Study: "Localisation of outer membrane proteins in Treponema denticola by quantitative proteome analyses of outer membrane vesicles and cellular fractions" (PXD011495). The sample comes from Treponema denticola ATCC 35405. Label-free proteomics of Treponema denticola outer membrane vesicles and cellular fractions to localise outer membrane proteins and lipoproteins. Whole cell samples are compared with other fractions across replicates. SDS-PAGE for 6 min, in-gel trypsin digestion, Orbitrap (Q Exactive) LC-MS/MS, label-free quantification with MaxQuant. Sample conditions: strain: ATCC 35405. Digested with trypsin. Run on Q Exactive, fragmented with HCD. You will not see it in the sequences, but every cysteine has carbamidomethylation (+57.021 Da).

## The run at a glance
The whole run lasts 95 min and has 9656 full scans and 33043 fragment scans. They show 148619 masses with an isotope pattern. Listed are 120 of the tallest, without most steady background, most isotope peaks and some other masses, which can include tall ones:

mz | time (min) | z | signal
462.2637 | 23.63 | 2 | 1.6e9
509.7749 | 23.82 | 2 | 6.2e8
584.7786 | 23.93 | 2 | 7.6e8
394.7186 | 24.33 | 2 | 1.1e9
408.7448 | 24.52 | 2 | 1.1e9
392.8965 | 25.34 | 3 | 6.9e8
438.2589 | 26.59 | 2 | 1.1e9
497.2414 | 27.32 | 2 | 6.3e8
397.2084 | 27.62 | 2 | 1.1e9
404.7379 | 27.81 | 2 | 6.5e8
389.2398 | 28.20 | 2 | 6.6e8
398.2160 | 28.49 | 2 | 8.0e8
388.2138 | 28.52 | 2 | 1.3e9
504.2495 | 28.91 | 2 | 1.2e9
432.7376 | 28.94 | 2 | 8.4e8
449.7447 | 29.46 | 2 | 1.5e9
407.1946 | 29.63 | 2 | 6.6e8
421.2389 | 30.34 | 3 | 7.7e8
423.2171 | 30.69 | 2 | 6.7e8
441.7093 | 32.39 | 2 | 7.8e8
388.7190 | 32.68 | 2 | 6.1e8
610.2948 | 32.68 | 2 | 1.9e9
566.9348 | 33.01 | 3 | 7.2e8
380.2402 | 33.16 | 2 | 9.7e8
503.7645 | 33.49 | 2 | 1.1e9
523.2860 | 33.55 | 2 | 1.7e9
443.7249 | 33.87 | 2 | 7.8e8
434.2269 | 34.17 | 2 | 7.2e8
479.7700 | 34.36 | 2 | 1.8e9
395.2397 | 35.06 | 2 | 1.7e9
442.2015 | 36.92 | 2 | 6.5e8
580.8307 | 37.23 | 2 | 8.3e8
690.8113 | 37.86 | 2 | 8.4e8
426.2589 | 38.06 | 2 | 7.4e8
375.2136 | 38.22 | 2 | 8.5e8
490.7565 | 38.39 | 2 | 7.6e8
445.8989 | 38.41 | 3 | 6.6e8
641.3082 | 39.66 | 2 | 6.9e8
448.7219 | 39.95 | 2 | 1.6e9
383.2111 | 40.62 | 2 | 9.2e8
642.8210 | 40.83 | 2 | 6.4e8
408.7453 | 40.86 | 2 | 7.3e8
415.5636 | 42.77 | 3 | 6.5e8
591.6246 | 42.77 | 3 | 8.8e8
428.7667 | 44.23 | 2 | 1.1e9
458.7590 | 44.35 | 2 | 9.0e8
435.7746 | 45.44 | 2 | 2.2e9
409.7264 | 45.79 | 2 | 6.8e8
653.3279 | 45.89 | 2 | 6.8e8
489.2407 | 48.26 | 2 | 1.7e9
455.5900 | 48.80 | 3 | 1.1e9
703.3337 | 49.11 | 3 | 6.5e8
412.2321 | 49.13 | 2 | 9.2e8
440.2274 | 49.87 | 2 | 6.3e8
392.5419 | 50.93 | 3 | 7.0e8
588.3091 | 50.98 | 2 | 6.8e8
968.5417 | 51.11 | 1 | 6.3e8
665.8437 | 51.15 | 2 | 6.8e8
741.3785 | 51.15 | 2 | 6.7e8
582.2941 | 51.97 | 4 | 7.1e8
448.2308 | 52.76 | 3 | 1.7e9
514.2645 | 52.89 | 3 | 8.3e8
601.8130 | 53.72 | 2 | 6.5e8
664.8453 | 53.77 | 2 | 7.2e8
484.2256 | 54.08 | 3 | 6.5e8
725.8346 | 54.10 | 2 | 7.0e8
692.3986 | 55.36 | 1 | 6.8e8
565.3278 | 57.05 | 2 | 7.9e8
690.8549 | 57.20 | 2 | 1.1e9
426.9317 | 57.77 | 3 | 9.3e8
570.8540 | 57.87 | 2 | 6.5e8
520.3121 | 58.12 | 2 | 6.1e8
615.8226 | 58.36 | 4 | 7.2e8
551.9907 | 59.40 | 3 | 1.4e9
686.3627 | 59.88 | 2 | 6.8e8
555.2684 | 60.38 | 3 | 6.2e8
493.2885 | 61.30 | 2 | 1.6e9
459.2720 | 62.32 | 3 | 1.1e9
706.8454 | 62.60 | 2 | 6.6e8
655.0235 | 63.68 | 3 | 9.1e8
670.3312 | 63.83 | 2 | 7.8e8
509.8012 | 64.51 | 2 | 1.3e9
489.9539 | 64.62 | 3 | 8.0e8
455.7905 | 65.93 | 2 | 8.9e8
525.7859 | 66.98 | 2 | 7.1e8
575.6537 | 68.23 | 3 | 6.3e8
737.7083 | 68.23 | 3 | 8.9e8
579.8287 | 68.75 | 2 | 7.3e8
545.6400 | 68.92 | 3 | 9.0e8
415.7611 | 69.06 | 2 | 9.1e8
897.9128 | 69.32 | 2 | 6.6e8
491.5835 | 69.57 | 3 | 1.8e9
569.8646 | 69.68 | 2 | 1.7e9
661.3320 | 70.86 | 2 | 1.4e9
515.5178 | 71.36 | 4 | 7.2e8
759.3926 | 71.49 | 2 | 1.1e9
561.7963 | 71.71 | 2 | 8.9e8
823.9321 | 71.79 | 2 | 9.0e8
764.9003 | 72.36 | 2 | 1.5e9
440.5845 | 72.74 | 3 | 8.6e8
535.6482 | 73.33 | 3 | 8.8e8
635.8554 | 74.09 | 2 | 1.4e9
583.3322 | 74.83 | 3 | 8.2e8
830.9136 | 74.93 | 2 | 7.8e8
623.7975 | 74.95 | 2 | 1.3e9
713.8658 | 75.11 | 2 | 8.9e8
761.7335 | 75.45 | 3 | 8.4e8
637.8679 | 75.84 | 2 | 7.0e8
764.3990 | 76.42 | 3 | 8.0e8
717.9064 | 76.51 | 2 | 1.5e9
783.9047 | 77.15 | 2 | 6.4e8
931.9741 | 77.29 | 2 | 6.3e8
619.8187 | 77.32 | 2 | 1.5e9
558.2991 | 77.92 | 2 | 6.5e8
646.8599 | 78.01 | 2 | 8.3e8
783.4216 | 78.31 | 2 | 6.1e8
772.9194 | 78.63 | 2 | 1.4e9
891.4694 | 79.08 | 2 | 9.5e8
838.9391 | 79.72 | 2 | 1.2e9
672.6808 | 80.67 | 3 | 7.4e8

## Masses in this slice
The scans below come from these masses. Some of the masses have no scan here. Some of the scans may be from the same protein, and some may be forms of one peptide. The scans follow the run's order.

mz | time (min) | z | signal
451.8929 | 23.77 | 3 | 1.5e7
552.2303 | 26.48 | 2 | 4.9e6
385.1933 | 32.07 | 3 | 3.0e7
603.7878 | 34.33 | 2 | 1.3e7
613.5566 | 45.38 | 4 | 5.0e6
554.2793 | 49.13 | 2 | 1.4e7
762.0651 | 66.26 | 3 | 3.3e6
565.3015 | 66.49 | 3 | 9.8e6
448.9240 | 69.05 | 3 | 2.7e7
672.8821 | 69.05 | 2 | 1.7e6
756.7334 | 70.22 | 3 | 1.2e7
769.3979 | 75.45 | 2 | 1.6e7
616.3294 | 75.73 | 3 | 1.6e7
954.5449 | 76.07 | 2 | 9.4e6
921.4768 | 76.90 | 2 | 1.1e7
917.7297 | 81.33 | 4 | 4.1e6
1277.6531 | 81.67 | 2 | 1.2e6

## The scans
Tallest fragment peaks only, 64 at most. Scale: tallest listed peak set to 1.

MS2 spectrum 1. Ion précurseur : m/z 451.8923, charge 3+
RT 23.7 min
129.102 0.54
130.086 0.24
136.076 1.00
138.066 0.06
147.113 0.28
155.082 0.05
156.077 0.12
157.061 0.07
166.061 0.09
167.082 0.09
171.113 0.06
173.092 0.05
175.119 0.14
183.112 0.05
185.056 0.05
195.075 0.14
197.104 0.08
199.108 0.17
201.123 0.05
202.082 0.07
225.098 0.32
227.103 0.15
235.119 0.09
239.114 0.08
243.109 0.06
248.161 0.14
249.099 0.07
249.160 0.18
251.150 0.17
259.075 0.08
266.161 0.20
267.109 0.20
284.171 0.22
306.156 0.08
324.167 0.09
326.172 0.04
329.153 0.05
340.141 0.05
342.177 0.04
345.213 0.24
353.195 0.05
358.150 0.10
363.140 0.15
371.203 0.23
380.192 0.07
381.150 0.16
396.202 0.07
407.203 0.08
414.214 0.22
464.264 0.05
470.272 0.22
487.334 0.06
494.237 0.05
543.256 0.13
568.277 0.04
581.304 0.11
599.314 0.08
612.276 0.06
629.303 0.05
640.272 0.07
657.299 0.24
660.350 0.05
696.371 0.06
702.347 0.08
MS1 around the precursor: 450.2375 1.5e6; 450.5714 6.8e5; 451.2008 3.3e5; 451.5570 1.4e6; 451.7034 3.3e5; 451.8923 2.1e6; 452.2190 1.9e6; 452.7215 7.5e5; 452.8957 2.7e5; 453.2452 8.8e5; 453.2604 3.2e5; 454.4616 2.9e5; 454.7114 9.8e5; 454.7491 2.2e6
Marked peaks:
147.11  y1
284.17  y2
371.20  y3
470.27  y4
599.31  y5
696.37  y6
414.21  b3
543.26  b4
657.30  b5
329.15  b5++
129.10  y1-H2O
130.09  y1-NH3
266.16  y2-H2O
353.20  y3-H2O
581.30  y5-H2O
396.20  b3-H2O
640.27  b5-NH3
249.16  a2
629.30  a5
197.10  SH-CO internal
199.11  PE-CO internal
225.10  SH internal
227.10  PE internal
239.11  HE-CO internal
249.10  HE-H2O internal
251.15  LH internal
267.11  HE internal
306.16  VSH-H2O internal
324.17  VSH internal
326.17  PEV internal
363.14  HEN-H2O internal
380.19  LHE internal
381.15  HEN internal
494.24  LHEN internal
136.08  imm Y
Peptide matches:
1. YLHENPEVSHK at M+1 | 99%

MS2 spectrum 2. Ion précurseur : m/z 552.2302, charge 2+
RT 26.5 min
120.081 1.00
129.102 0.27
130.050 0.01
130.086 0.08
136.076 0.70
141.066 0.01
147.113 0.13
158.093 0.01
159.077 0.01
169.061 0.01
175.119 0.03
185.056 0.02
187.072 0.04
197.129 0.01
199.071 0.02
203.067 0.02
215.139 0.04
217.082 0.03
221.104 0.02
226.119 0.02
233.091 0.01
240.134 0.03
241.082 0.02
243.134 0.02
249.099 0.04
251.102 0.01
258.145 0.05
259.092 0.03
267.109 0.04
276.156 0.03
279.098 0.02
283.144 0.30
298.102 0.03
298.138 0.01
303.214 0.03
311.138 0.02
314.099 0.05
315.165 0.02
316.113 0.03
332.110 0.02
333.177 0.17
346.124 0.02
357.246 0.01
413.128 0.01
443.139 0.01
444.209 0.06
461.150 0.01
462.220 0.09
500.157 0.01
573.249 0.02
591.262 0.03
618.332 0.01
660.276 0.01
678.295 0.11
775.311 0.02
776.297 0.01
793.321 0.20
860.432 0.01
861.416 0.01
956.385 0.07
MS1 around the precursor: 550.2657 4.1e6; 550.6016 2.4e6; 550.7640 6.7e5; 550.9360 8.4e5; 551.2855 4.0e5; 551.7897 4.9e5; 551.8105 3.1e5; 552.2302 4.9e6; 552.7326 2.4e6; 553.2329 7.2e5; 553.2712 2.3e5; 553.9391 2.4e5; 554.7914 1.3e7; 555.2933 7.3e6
Marked peaks:
147.11  y1
276.16  y2
333.18  y3
462.22  y4
591.26  y5
678.30  y6
793.32  y7
956.39  y8
311.14  b2
129.10  y1-H2O
130.09  y1-NH3
258.15  y2-H2O
315.17  y3-H2O
444.21  y4-H2O
573.25  y5-H2O
775.31  y7-H2O
776.30  y7-NH3
283.14  a2
159.08  EG-CO internal
169.06  EG-H2O internal
185.06  DS-H2O internal
187.07  EG internal
199.07  SE-H2O internal
203.07  DS internal
217.08  SE internal
241.08  EE-H2O internal
251.10  YD-CO internal
259.09  EE internal
279.10  YD internal
298.10  EEG-H2O internal
314.10  DSE-H2O internal
316.11  EEG internal
332.11  DSE internal
346.12  SEE internal
461.15  DSEE internal
120.08  imm F
136.08  imm Y
Peptide matches:
1. FYDSEEGEK | 99%

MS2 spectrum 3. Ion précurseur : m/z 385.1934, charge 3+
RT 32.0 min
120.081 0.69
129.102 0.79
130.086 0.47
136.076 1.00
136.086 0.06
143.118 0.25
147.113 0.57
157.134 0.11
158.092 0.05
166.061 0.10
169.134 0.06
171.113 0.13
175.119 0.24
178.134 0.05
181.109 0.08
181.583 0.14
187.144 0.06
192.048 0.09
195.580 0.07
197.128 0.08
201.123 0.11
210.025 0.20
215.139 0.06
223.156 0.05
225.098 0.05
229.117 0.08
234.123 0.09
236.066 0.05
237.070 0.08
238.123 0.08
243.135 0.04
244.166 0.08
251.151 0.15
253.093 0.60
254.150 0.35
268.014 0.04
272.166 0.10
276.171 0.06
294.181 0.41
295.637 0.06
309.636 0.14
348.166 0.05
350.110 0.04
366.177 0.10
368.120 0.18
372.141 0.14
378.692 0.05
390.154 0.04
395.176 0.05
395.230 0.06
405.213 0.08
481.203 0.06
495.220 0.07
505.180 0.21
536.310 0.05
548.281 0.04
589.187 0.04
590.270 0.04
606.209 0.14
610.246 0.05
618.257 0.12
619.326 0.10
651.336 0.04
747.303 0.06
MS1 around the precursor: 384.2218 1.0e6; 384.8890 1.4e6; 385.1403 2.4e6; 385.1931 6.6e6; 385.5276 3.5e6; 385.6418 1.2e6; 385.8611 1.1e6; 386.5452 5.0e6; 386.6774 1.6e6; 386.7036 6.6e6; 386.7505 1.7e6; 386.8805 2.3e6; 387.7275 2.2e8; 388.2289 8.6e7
Marked peaks:
147.11  y1
294.18  y2
536.31  y4
651.34  y5
251.15  b2
366.18  b3
309.64  b5++
129.10  y1-H2O
130.09  y1-NH3
276.17  y2-H2O
405.21  y3-H2O
348.17  b3-H2O
223.16  a2
368.12  DHD internal
390.15  HDH internal
481.20  DHDL internal
495.22  HDLE internal
505.18  HDHD internal
120.08  imm F
Peptide matches:
1. IHDHDLEFK | 99%

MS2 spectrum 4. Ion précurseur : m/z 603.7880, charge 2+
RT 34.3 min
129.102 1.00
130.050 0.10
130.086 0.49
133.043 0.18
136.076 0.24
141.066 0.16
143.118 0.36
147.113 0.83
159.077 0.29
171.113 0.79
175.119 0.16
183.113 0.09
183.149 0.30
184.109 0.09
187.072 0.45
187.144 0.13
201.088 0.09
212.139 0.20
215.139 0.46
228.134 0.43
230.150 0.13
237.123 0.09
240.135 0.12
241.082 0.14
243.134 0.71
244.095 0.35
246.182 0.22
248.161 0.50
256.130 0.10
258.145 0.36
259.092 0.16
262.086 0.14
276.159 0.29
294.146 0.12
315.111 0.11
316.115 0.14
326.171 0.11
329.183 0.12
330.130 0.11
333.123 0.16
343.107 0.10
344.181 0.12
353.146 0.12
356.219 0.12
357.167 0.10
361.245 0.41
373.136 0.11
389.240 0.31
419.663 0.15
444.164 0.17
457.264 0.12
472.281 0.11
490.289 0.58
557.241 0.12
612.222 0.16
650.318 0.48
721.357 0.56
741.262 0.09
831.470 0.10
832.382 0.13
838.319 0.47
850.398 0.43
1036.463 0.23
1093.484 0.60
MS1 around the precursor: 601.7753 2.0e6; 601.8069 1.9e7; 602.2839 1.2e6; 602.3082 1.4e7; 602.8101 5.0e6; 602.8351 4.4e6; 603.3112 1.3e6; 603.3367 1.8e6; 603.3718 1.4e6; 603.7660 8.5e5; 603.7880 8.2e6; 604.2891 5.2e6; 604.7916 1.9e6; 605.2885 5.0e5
Marked peaks:
147.11  y1
276.16  y2
389.24  y3
490.29  y4
650.32  y5
721.36  y6
850.40  y7
1036.46  y9
1093.48  y10
171.11  b2
228.13  b3
129.10  y1-H2O
130.09  y1-NH3
258.15  y2-H2O
472.28  y4-H2O
832.38  y7-H2O
143.12  a2
159.08  GE-CO internal
187.07  GE internal
187.14  TL-CO internal
201.09  EA internal
215.14  TL internal
241.08  EE-H2O internal
243.13  LE internal
244.10  GGE internal
259.09  EE internal
262.09  CT internal
315.11  ACT-H2O internal
316.12  GEE internal
326.17  TLE-H2O internal
330.13  EEA internal
333.12  ACT internal
344.18  TLE internal
373.14  GGEE internal
133.04  imm C(cam)
Peptide matches:
1. LGGEEACTLEK | 99%

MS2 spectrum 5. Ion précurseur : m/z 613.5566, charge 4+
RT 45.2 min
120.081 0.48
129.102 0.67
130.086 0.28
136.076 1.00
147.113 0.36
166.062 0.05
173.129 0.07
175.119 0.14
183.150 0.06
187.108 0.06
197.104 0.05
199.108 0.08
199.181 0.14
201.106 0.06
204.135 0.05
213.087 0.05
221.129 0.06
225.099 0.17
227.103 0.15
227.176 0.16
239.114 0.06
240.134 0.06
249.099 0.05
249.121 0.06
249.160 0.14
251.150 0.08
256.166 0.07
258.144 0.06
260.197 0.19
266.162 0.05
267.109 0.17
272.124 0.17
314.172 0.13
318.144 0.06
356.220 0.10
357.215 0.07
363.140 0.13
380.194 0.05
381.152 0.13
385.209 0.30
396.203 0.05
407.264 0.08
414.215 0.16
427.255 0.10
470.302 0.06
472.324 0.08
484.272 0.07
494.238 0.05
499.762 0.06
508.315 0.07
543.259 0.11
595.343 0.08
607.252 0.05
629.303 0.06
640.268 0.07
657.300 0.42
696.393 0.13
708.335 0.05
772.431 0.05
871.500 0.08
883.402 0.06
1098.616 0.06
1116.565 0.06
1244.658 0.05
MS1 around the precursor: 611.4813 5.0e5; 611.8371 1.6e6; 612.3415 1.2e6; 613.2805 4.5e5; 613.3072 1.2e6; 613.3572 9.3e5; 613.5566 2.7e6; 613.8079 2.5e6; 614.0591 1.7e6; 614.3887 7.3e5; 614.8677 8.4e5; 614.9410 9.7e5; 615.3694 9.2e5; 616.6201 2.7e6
Marked peaks:
147.11  y1
260.20  y2
407.26  y3
204.14  y3++
508.32  y4
595.34  y5
696.39  y6
1116.57  y9
1244.66  y10
414.22  b3
543.26  b4
657.30  b5
883.40  b7
129.10  y1-H2O
130.09  y1-NH3
396.20  b3-H2O
640.27  b5-NH3
249.16  a2
629.30  a5
187.11  VS internal
197.10  SH-CO internal
199.11  PE-CO internal
225.10  SH internal
227.10  PE internal
239.11  HE-CO internal
240.13  KE-H2O internal
249.10  HE-H2O internal
251.15  LH internal
258.14  KE internal
266.16  HK internal
267.11  HE internal
363.14  HEN-H2O internal
380.19  LHE internal
381.15  HEN internal
494.24  LHEN internal
120.08  imm F
136.08  imm Y
Peptide matches:
1. YLHENPEVSHKEYQTSTFLK at M+1 | 99%

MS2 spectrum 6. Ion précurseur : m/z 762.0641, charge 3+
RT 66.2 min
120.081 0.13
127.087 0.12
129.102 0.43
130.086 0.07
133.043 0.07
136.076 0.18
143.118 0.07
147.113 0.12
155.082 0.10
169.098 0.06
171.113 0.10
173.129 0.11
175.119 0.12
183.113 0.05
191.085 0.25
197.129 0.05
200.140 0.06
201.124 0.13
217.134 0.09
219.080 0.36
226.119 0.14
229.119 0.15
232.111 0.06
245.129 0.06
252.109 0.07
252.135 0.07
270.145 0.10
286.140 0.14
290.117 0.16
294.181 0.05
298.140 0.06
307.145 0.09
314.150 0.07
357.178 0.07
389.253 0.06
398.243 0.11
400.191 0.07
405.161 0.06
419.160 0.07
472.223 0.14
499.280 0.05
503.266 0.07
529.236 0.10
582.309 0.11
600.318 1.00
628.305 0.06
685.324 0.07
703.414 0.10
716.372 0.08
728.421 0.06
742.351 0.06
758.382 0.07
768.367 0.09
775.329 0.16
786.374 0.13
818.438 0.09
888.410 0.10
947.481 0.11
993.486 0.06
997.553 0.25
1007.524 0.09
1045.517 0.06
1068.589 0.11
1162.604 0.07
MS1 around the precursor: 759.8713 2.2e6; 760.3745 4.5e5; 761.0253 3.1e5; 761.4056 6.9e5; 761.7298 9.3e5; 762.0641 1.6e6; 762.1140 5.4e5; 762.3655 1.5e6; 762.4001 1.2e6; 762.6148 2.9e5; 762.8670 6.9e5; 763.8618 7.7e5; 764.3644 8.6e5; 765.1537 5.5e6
Marked peaks:
147.11  y1
307.15  y2
503.27  y4
252.14  y4++
600.32  y5
997.55  y9
499.28  y9++
1068.59  y10
219.08  b2
290.12  b3
419.16  b4
775.33  b8
888.41  b9
129.10  y1-H2O
130.09  y1-NH3
155.08  b2-CH4SO
226.12  b3-CH4SO
191.09  a2
270.15  APT internal
286.14  GLD internal
294.18  PPV internal
357.18  AGLD internal
398.24  PTAK internal
133.04  imm C(cam)
Peptide matches:
1. M[+15.9949]AAEAGLDLVEVAPTAKPPVCK at M+1 | 99%

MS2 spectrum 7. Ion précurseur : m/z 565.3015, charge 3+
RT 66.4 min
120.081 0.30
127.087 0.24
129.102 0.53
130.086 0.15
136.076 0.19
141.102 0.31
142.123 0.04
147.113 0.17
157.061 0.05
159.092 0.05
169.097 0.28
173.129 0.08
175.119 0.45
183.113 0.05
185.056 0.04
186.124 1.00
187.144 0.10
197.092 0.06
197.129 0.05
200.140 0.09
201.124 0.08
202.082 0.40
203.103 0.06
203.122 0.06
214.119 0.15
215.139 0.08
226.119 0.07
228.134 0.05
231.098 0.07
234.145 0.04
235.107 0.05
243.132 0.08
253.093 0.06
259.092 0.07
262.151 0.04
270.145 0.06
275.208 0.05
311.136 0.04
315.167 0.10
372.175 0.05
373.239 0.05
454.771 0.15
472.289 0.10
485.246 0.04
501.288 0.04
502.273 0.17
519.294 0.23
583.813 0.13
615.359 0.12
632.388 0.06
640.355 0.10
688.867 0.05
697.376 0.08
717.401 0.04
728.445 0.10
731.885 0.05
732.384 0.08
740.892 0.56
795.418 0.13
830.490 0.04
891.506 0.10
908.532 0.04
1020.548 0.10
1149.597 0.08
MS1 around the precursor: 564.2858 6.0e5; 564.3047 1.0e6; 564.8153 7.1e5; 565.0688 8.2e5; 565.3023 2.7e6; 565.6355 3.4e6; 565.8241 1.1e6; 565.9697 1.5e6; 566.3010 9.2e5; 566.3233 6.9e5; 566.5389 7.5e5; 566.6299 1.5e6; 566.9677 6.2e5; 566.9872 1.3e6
Marked peaks:
175.12  y1
632.39  y5
373.24  y6++
908.53  y7
454.77  y7++
583.81  y9++
640.36  y10++
697.38  y11++
740.89  y12++
214.12  b2
501.29  y4-H2O
502.27  y4-NH3
615.36  y5-NH3
728.45  y6-NH3
891.51  y7-NH3
1020.55  y8-NH3
1149.60  y9-NH3
688.87  y11-NH3++
731.89  y12-H2O++
732.38  y12-NH3++
197.09  b2-NH3
186.12  a2
173.13  IS-CO internal
183.11  IS-H2O internal
200.14  NL-CO internal
201.12  IS internal
202.08  SN internal
215.14  LE-CO internal
228.13  NL internal
231.10  EE-CO internal
243.13  LE internal
259.09  EE internal
315.17  SNL internal
372.18  LEE internal
136.08  imm Y
Peptide matches:
1. NVSNLEEYLISTRR | 99%

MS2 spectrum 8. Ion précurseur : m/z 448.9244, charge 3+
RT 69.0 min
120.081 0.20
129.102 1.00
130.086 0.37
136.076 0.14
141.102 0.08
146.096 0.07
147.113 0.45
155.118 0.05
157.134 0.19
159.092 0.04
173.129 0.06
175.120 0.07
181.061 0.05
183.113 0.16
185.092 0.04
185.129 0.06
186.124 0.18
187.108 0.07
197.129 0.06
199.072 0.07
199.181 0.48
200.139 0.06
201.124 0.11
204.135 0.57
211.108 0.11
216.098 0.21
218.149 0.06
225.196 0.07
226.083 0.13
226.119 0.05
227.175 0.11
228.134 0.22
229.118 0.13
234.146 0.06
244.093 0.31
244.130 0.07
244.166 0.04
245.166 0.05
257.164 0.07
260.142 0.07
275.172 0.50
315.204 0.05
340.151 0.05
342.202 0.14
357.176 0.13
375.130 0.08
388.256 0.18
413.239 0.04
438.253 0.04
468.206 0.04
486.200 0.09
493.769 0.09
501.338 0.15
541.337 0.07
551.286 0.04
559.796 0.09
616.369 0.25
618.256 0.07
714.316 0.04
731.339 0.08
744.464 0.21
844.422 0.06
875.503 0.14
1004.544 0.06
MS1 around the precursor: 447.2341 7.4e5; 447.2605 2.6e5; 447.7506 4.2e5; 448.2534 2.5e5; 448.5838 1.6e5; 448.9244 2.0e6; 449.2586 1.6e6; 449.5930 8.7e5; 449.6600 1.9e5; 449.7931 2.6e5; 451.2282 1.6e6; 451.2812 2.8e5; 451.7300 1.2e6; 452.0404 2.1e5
Marked peaks:
147.11  y1
204.14  y2
275.17  y3
388.26  y4
501.34  y5
616.37  y6
744.46  y7
875.50  y8
438.25  y8++
1004.54  y9
559.80  y10++
227.18  b2
844.42  b7
129.10  y1-H2O
130.09  y1-NH3
186.12  y2-H2O
187.11  y2-NH3
493.77  y9-H2O++
551.29  y10-NH3++
199.18  a2
157.13  LA-CO internal
185.13  LA internal
200.14  LN-CO internal
201.12  DL-CO internal
216.10  NE-CO internal
226.08  NE-H2O internal
228.13  LN internal
229.12  DL internal
244.09  NE internal
244.13  KD internal
260.14  MK internal
342.20  DLL internal
357.18  LNE internal
413.24  DLLA internal
Peptide matches:
1. ILNEMKDLLAGK | 99%

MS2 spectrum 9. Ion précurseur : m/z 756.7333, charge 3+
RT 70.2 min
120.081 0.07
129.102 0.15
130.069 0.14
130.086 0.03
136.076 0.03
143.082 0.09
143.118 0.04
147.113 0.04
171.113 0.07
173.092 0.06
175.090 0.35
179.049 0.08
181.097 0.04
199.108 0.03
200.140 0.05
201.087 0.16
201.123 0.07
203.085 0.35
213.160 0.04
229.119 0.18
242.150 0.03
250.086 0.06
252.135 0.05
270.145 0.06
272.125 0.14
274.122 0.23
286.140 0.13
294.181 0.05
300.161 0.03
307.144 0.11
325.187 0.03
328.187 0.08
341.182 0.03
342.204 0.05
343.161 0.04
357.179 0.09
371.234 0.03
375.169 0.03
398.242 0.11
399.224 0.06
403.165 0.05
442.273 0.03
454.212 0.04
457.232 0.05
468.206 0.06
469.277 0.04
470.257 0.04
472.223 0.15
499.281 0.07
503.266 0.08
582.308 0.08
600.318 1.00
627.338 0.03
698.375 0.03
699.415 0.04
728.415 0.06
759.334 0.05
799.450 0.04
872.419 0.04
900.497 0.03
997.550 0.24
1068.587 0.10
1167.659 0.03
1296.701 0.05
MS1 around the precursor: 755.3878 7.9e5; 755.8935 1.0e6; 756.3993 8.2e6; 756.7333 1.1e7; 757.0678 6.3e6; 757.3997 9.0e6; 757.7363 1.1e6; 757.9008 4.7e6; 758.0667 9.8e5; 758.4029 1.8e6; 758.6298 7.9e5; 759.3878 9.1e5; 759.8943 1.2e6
Marked peaks:
147.11  y1
307.14  y2
503.27  y4
252.14  y4++
600.32  y5
728.42  y6
799.45  y7
900.50  y8
997.55  y9
499.28  y9++
1068.59  y10
1167.66  y11
1296.70  y12
203.09  b2
274.12  b3
403.17  b4
759.33  b8
872.42  b9
129.10  y1-H2O
130.09  y1-NH3
175.09  a2
375.17  a4
143.08  AA internal
143.12  GL-CO internal
171.11  GL internal
173.09  TA internal
181.10  PT-H2O internal
199.11  PT internal
200.14  AK internal
201.09  AE internal
201.12  LD-CO internal
213.16  LV internal
229.12  LD internal
242.15  AGL internal
270.15  APT internal
272.13  AAE internal
286.14  GLD internal
294.18  PPV internal
328.19  DLV internal
341.18  APTA internal
342.20  LDL internal
343.16  AAEA internal
357.18  AGLD internal
398.24  PTAK internal
399.22  GLDL internal
454.21  PPVC internal
457.23  DLVE internal
Peptide matches:
1. MAAEAGLDLVEVAPTAKPPVCK at M+1 | 99%

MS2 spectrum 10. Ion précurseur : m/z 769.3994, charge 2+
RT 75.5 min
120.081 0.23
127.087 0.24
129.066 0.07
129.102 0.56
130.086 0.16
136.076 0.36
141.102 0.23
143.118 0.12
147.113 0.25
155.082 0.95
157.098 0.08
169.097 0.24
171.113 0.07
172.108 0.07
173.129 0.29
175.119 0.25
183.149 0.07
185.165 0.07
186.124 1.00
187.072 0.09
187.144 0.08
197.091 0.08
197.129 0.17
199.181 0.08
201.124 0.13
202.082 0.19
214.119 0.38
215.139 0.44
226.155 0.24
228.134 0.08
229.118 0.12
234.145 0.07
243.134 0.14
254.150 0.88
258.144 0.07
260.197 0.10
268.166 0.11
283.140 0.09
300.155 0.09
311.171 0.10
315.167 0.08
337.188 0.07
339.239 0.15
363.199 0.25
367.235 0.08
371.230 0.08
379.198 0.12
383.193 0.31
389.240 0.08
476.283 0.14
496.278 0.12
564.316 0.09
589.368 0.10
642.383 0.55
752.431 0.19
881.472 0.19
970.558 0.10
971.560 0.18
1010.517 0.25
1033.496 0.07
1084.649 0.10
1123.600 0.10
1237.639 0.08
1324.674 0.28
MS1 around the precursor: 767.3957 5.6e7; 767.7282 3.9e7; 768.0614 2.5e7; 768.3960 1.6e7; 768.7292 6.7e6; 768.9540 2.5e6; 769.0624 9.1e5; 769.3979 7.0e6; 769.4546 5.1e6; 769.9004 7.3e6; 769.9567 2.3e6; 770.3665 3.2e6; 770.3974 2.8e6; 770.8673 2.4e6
Relative to scan 7, the neutral mass is about 156.10 Da lighter. Recurring here: that scan's b2 and y1. Shifted by that mass: that scan's y5 to 476.28 (y4 here), y7 to 752.43 (y6 here).
Marked peaks:
175.12  y1
363.20  y3
476.28  y4
589.37  y5
752.43  y6
881.47  y7
1010.52  y8
1123.60  y9
1237.64  y10
1324.67  y11
214.12  b2
197.09  b2-NH3
283.14  b3-H2O
186.12  a2
315.17  SNL internal
136.08  imm Y
Peptide matches:
1. NVSNLEEYLISTR | 99%

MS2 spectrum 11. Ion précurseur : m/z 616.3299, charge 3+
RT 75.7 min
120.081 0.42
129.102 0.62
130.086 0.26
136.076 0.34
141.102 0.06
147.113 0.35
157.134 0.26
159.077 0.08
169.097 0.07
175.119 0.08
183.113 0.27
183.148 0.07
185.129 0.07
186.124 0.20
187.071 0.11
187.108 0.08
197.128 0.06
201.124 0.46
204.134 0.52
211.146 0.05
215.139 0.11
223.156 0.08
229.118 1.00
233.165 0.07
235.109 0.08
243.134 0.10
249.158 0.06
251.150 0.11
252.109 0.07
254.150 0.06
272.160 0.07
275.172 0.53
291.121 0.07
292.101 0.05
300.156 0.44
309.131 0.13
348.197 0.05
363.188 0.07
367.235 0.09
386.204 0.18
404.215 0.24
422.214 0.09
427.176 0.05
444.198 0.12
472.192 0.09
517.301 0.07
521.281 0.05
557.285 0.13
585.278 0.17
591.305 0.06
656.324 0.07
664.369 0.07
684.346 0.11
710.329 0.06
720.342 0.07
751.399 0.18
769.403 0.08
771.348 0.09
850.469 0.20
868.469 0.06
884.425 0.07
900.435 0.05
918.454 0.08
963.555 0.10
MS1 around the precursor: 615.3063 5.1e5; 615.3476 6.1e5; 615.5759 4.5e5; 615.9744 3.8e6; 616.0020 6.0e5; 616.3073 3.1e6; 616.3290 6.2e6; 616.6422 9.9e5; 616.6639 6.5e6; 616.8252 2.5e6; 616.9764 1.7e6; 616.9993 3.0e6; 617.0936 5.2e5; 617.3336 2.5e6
Marked peaks:
147.11  y1
204.13  y2
275.17  y3
404.22  y4
517.30  y5
664.37  y6
751.40  y7
850.47  y8
963.56  y9
229.12  b2
300.16  b3
884.43  b8
129.10  y1-H2O
130.09  y1-NH3
186.12  y2-H2O
187.11  y2-NH3
386.20  y4-H2O
201.12  a2
272.16  a3
157.13  AI-CO internal
159.08  DA-CO internal
185.13  AI internal
187.07  DA internal
215.14  IE-CO internal
223.16  HL-CO internal
235.11  SF internal
243.13  IE internal
251.15  HL internal
252.11  NH internal
309.13  GNH internal
422.21  GNHL internal
472.19  YGNH internal
120.08  imm F
136.08  imm Y
Peptide matches:
1. IDAIYGNHLVSFIEAGK | 99%

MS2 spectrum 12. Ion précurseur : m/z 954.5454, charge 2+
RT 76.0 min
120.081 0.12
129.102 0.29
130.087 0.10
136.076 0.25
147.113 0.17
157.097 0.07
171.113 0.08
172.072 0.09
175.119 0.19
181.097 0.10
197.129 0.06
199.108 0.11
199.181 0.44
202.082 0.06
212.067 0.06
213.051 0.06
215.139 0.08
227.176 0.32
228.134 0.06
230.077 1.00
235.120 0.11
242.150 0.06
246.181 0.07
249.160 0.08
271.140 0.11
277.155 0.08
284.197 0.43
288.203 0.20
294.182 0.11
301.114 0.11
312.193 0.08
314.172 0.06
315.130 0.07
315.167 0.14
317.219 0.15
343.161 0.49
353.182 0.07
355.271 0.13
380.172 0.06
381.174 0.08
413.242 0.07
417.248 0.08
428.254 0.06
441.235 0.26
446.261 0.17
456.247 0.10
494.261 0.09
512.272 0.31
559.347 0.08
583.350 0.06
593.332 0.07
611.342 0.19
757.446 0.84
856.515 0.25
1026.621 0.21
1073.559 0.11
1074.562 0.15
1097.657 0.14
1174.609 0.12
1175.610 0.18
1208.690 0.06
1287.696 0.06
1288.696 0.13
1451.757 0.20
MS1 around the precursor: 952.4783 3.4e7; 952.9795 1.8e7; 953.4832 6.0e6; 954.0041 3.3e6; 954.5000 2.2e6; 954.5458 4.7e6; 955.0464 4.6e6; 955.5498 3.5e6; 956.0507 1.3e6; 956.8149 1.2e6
Marked peaks:
147.11  y1
246.18  y2
317.22  y3
446.26  y4
559.35  y5
757.45  y7
856.52  y8
1026.62  y10
1097.66  y11
227.18  b2
284.20  b3
129.10  y1-H2O
130.09  y1-NH3
428.25  y4-H2O
1208.69  y12-NH3
199.18  a2
242.15  AGI internal
271.14  GVN internal
294.18  PTI-H2O internal
301.11  NGE internal
312.19  PTI internal
314.17  IEA internal
315.13  GEQ internal
413.24  IEAV internal
441.24  PTIE internal
512.27  PTIEA internal
611.34  PTIEAV internal
Peptide matches:
1. LIGVNGEQAGIVPTIEAVK | 99%

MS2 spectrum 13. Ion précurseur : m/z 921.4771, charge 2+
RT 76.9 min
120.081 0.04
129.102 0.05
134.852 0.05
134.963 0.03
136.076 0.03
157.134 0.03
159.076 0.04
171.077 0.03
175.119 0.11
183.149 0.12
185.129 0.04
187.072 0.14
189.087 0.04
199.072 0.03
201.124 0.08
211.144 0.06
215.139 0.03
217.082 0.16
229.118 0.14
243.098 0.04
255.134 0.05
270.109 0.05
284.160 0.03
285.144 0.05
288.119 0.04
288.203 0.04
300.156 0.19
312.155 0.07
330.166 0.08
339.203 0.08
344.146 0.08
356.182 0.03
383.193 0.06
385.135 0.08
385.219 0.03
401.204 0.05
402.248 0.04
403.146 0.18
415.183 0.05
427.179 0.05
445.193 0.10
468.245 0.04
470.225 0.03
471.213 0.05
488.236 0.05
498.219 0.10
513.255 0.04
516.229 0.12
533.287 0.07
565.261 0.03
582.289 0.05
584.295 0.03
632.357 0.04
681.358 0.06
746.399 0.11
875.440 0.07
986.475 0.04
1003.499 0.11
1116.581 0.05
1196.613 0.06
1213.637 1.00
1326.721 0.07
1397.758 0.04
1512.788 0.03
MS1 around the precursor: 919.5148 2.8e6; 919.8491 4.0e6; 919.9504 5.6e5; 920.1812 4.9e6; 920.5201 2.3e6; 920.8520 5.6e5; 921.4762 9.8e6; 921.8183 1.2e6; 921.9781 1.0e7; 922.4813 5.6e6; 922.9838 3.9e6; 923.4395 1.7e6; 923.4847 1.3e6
Marked peaks:
175.12  y1
288.20  y2
402.25  y3
533.29  y4
632.36  y5
746.40  y6
875.44  y7
1003.50  y8
1116.58  y9
1213.64  y10
1326.72  y11
1397.76  y12
1512.79  y13
217.08  b2
330.17  b3
445.19  b4
516.23  b5
385.22  y3-NH3
986.48  y8-NH3
1196.61  y10-NH3
199.07  b2-H2O
312.16  b3-H2O
427.18  b4-H2O
498.22  b5-H2O
189.09  a2
488.24  a5
157.13  AL-CO internal
159.08  DA-CO internal
183.15  LP-CO internal
185.13  AL internal
187.07  DA internal
201.12  DI-CO internal
211.14  LP internal
229.12  DI internal
300.16  IDA internal
339.20  PIQ internal
344.15  DID internal
415.18  DIDA internal
468.25  PIQE internal
582.29  PIQEN internal
681.36  PIQENV internal
Peptide matches:
1. TDIDALPIQENVMNLR | 99%

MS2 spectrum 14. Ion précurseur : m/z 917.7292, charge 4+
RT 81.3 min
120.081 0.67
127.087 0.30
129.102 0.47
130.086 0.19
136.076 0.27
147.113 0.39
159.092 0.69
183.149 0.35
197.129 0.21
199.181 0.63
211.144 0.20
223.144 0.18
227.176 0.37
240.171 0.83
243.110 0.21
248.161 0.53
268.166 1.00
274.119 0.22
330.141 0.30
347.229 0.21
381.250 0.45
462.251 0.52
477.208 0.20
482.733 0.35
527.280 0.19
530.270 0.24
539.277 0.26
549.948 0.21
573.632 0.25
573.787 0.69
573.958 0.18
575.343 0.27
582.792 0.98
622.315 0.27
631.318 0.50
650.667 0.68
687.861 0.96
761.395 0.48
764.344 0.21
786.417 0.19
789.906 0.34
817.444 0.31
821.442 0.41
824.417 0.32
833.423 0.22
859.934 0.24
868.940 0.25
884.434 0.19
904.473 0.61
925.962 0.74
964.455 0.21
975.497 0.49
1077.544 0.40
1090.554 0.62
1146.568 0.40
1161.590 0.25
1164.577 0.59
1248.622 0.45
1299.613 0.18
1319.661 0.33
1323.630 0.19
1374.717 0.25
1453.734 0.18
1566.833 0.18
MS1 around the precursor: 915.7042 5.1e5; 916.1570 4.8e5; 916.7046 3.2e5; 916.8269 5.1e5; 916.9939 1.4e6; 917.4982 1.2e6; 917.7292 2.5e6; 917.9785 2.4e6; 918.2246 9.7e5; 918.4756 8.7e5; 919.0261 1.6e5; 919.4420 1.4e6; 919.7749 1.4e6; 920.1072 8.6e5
Marked peaks:
147.11  y1
248.16  y2
347.23  y3
462.25  y4
575.34  y5
817.44  y7
904.47  y8
1090.55  y9
1161.59  y10
1248.62  y11
1319.66  y12
764.34  b8
964.46  b10
482.73  b10++
1077.54  b11
539.28  b11++
1164.58  b12
582.79  b12++
631.32  b13++
1374.72  b14
687.86  b14++
761.40  b15++
789.91  b16++
833.42  b17++
868.94  b18++
925.96  b19++
975.50  b20++
650.67  b20+++
129.10  y1-H2O
130.09  y1-NH3
530.27  b11-H2O++
1146.57  b12-H2O
573.79  b12-H2O++
622.32  b13-H2O++
824.42  b17-H2O++
859.93  b18-H2O++
183.15  PI-CO internal
211.14  PI internal
243.11  NQ internal
274.12  WS internal
330.14  SNQ internal
120.08  imm F
159.09  imm W
Peptide matches:
1. GGHGSRPDLSISPIFGSANVLTALASAWSNQIDVTK at M+1 | 99%

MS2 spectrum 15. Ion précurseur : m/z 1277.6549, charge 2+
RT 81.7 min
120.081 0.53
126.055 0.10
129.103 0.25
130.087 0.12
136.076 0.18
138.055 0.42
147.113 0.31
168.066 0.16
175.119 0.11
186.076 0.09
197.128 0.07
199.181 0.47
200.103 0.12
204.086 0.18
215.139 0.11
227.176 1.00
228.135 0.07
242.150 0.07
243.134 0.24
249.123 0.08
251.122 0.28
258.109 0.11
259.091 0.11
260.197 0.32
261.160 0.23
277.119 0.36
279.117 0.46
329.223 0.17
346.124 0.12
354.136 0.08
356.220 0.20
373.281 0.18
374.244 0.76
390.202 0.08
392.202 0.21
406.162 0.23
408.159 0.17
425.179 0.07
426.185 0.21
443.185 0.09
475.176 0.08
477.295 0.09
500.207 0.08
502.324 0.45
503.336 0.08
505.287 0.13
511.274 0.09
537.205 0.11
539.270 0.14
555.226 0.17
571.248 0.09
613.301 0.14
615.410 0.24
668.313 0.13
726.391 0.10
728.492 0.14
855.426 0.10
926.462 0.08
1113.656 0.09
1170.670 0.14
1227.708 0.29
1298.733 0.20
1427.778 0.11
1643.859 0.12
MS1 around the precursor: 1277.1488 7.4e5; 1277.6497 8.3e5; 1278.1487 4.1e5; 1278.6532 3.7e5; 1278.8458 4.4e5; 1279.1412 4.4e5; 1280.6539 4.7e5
Marked peaks:
147.11  y1
260.20  y2
373.28  y3
502.32  y4
615.41  y5
728.49  y6
1113.66  y10
1170.67  y11
1298.73  y13
1427.78  y14
1643.86  y16
227.18  b2
374.24  b3
505.29  b4
129.10  y1-H2O
130.09  y1-NH3
199.18  a2
215.14  IE-CO internal
242.15  QL internal
243.13  IE internal
249.12  FE-CO internal
251.12  FM-CO internal
258.11  EQ internal
259.09  EE internal
261.16  IF internal
277.12  FE internal
279.12  FM internal
346.12  EES internal
356.22  LIE internal
392.20  IFM internal
406.16  FEE internal
408.16  MFE internal
426.19  FMF internal
537.21  MFEE internal
539.27  IFMF internal
555.23  FMFE internal
120.08  imm F
Peptide matches:
1. IIFMFEESEEAGGGAEQLIEILK at M+1 | 90%

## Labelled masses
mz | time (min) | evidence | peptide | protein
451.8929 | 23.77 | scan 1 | YLHENPEVSHK at M+1 | Peptidase, M20/M25/M40 family (Q73PI3)
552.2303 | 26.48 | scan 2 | FYDSEEGEK | Peptidase, M20/M25/M40 family (Q73PI3)
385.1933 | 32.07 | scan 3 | IHDHDLEFK | infC
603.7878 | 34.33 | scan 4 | LGGEEACTLEK | infC
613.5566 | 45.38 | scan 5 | YLHENPEVSHKEYQTSTFLK at M+1 | Peptidase, M20/M25/M40 family (Q73PI3)
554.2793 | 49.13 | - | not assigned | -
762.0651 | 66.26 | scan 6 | M[+15.9949]AAEAGLDLVEVAPTAKPPVCK at M+1 | infC
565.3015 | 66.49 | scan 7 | NVSNLEEYLISTRR | Peptidase, M20/M25/M40 family (Q73PI3)
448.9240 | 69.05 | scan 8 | ILNEMKDLLAGK | Peptidase, M20/M25/M40 family (Q73PI3)
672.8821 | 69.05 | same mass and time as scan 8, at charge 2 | ILNEMKDLLAGK | Peptidase, M20/M25/M40 family (Q73PI3)
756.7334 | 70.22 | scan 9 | MAAEAGLDLVEVAPTAKPPVCK at M+1 | infC
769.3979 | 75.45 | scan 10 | NVSNLEEYLISTR | Peptidase, M20/M25/M40 family (Q73PI3)
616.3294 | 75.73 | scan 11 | IDAIYGNHLVSFIEAGK | Peptidase, M20/M25/M40 family (Q73PI3)
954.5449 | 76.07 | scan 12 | LIGVNGEQAGIVPTIEAVK | infC
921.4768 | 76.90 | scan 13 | TDIDALPIQENVMNLR | Peptidase, M20/M25/M40 family (Q73PI3)
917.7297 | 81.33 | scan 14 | GGHGSRPDLSISPIFGSANVLTALASAWSNQIDVTK at M+1 | Peptidase, M20/M25/M40 family (Q73PI3)
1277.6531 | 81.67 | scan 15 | IIFMFEESEEAGGGAEQLIEILK at M+1 | Peptidase, M20/M25/M40 family (Q73PI3)

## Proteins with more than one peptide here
- Scans 1, 2, 5, 7, 8, 10, 11, 13, 14 and 15: 10 peptides of Peptidase, M20/M25/M40 family (TDE_0816, Q73PI3). These scans cover residues 9-42, 77-92, 123-157, 161-177, 200-235 and 265-273 of its 397 residues.
- Scans 3, 4, 6, 9 and 12: 4 peptides of Translation initiation factor IF-3 (infC, Q73KR1). These scans cover residues 20-60, 96-104 and 146-156 of its 175 residues.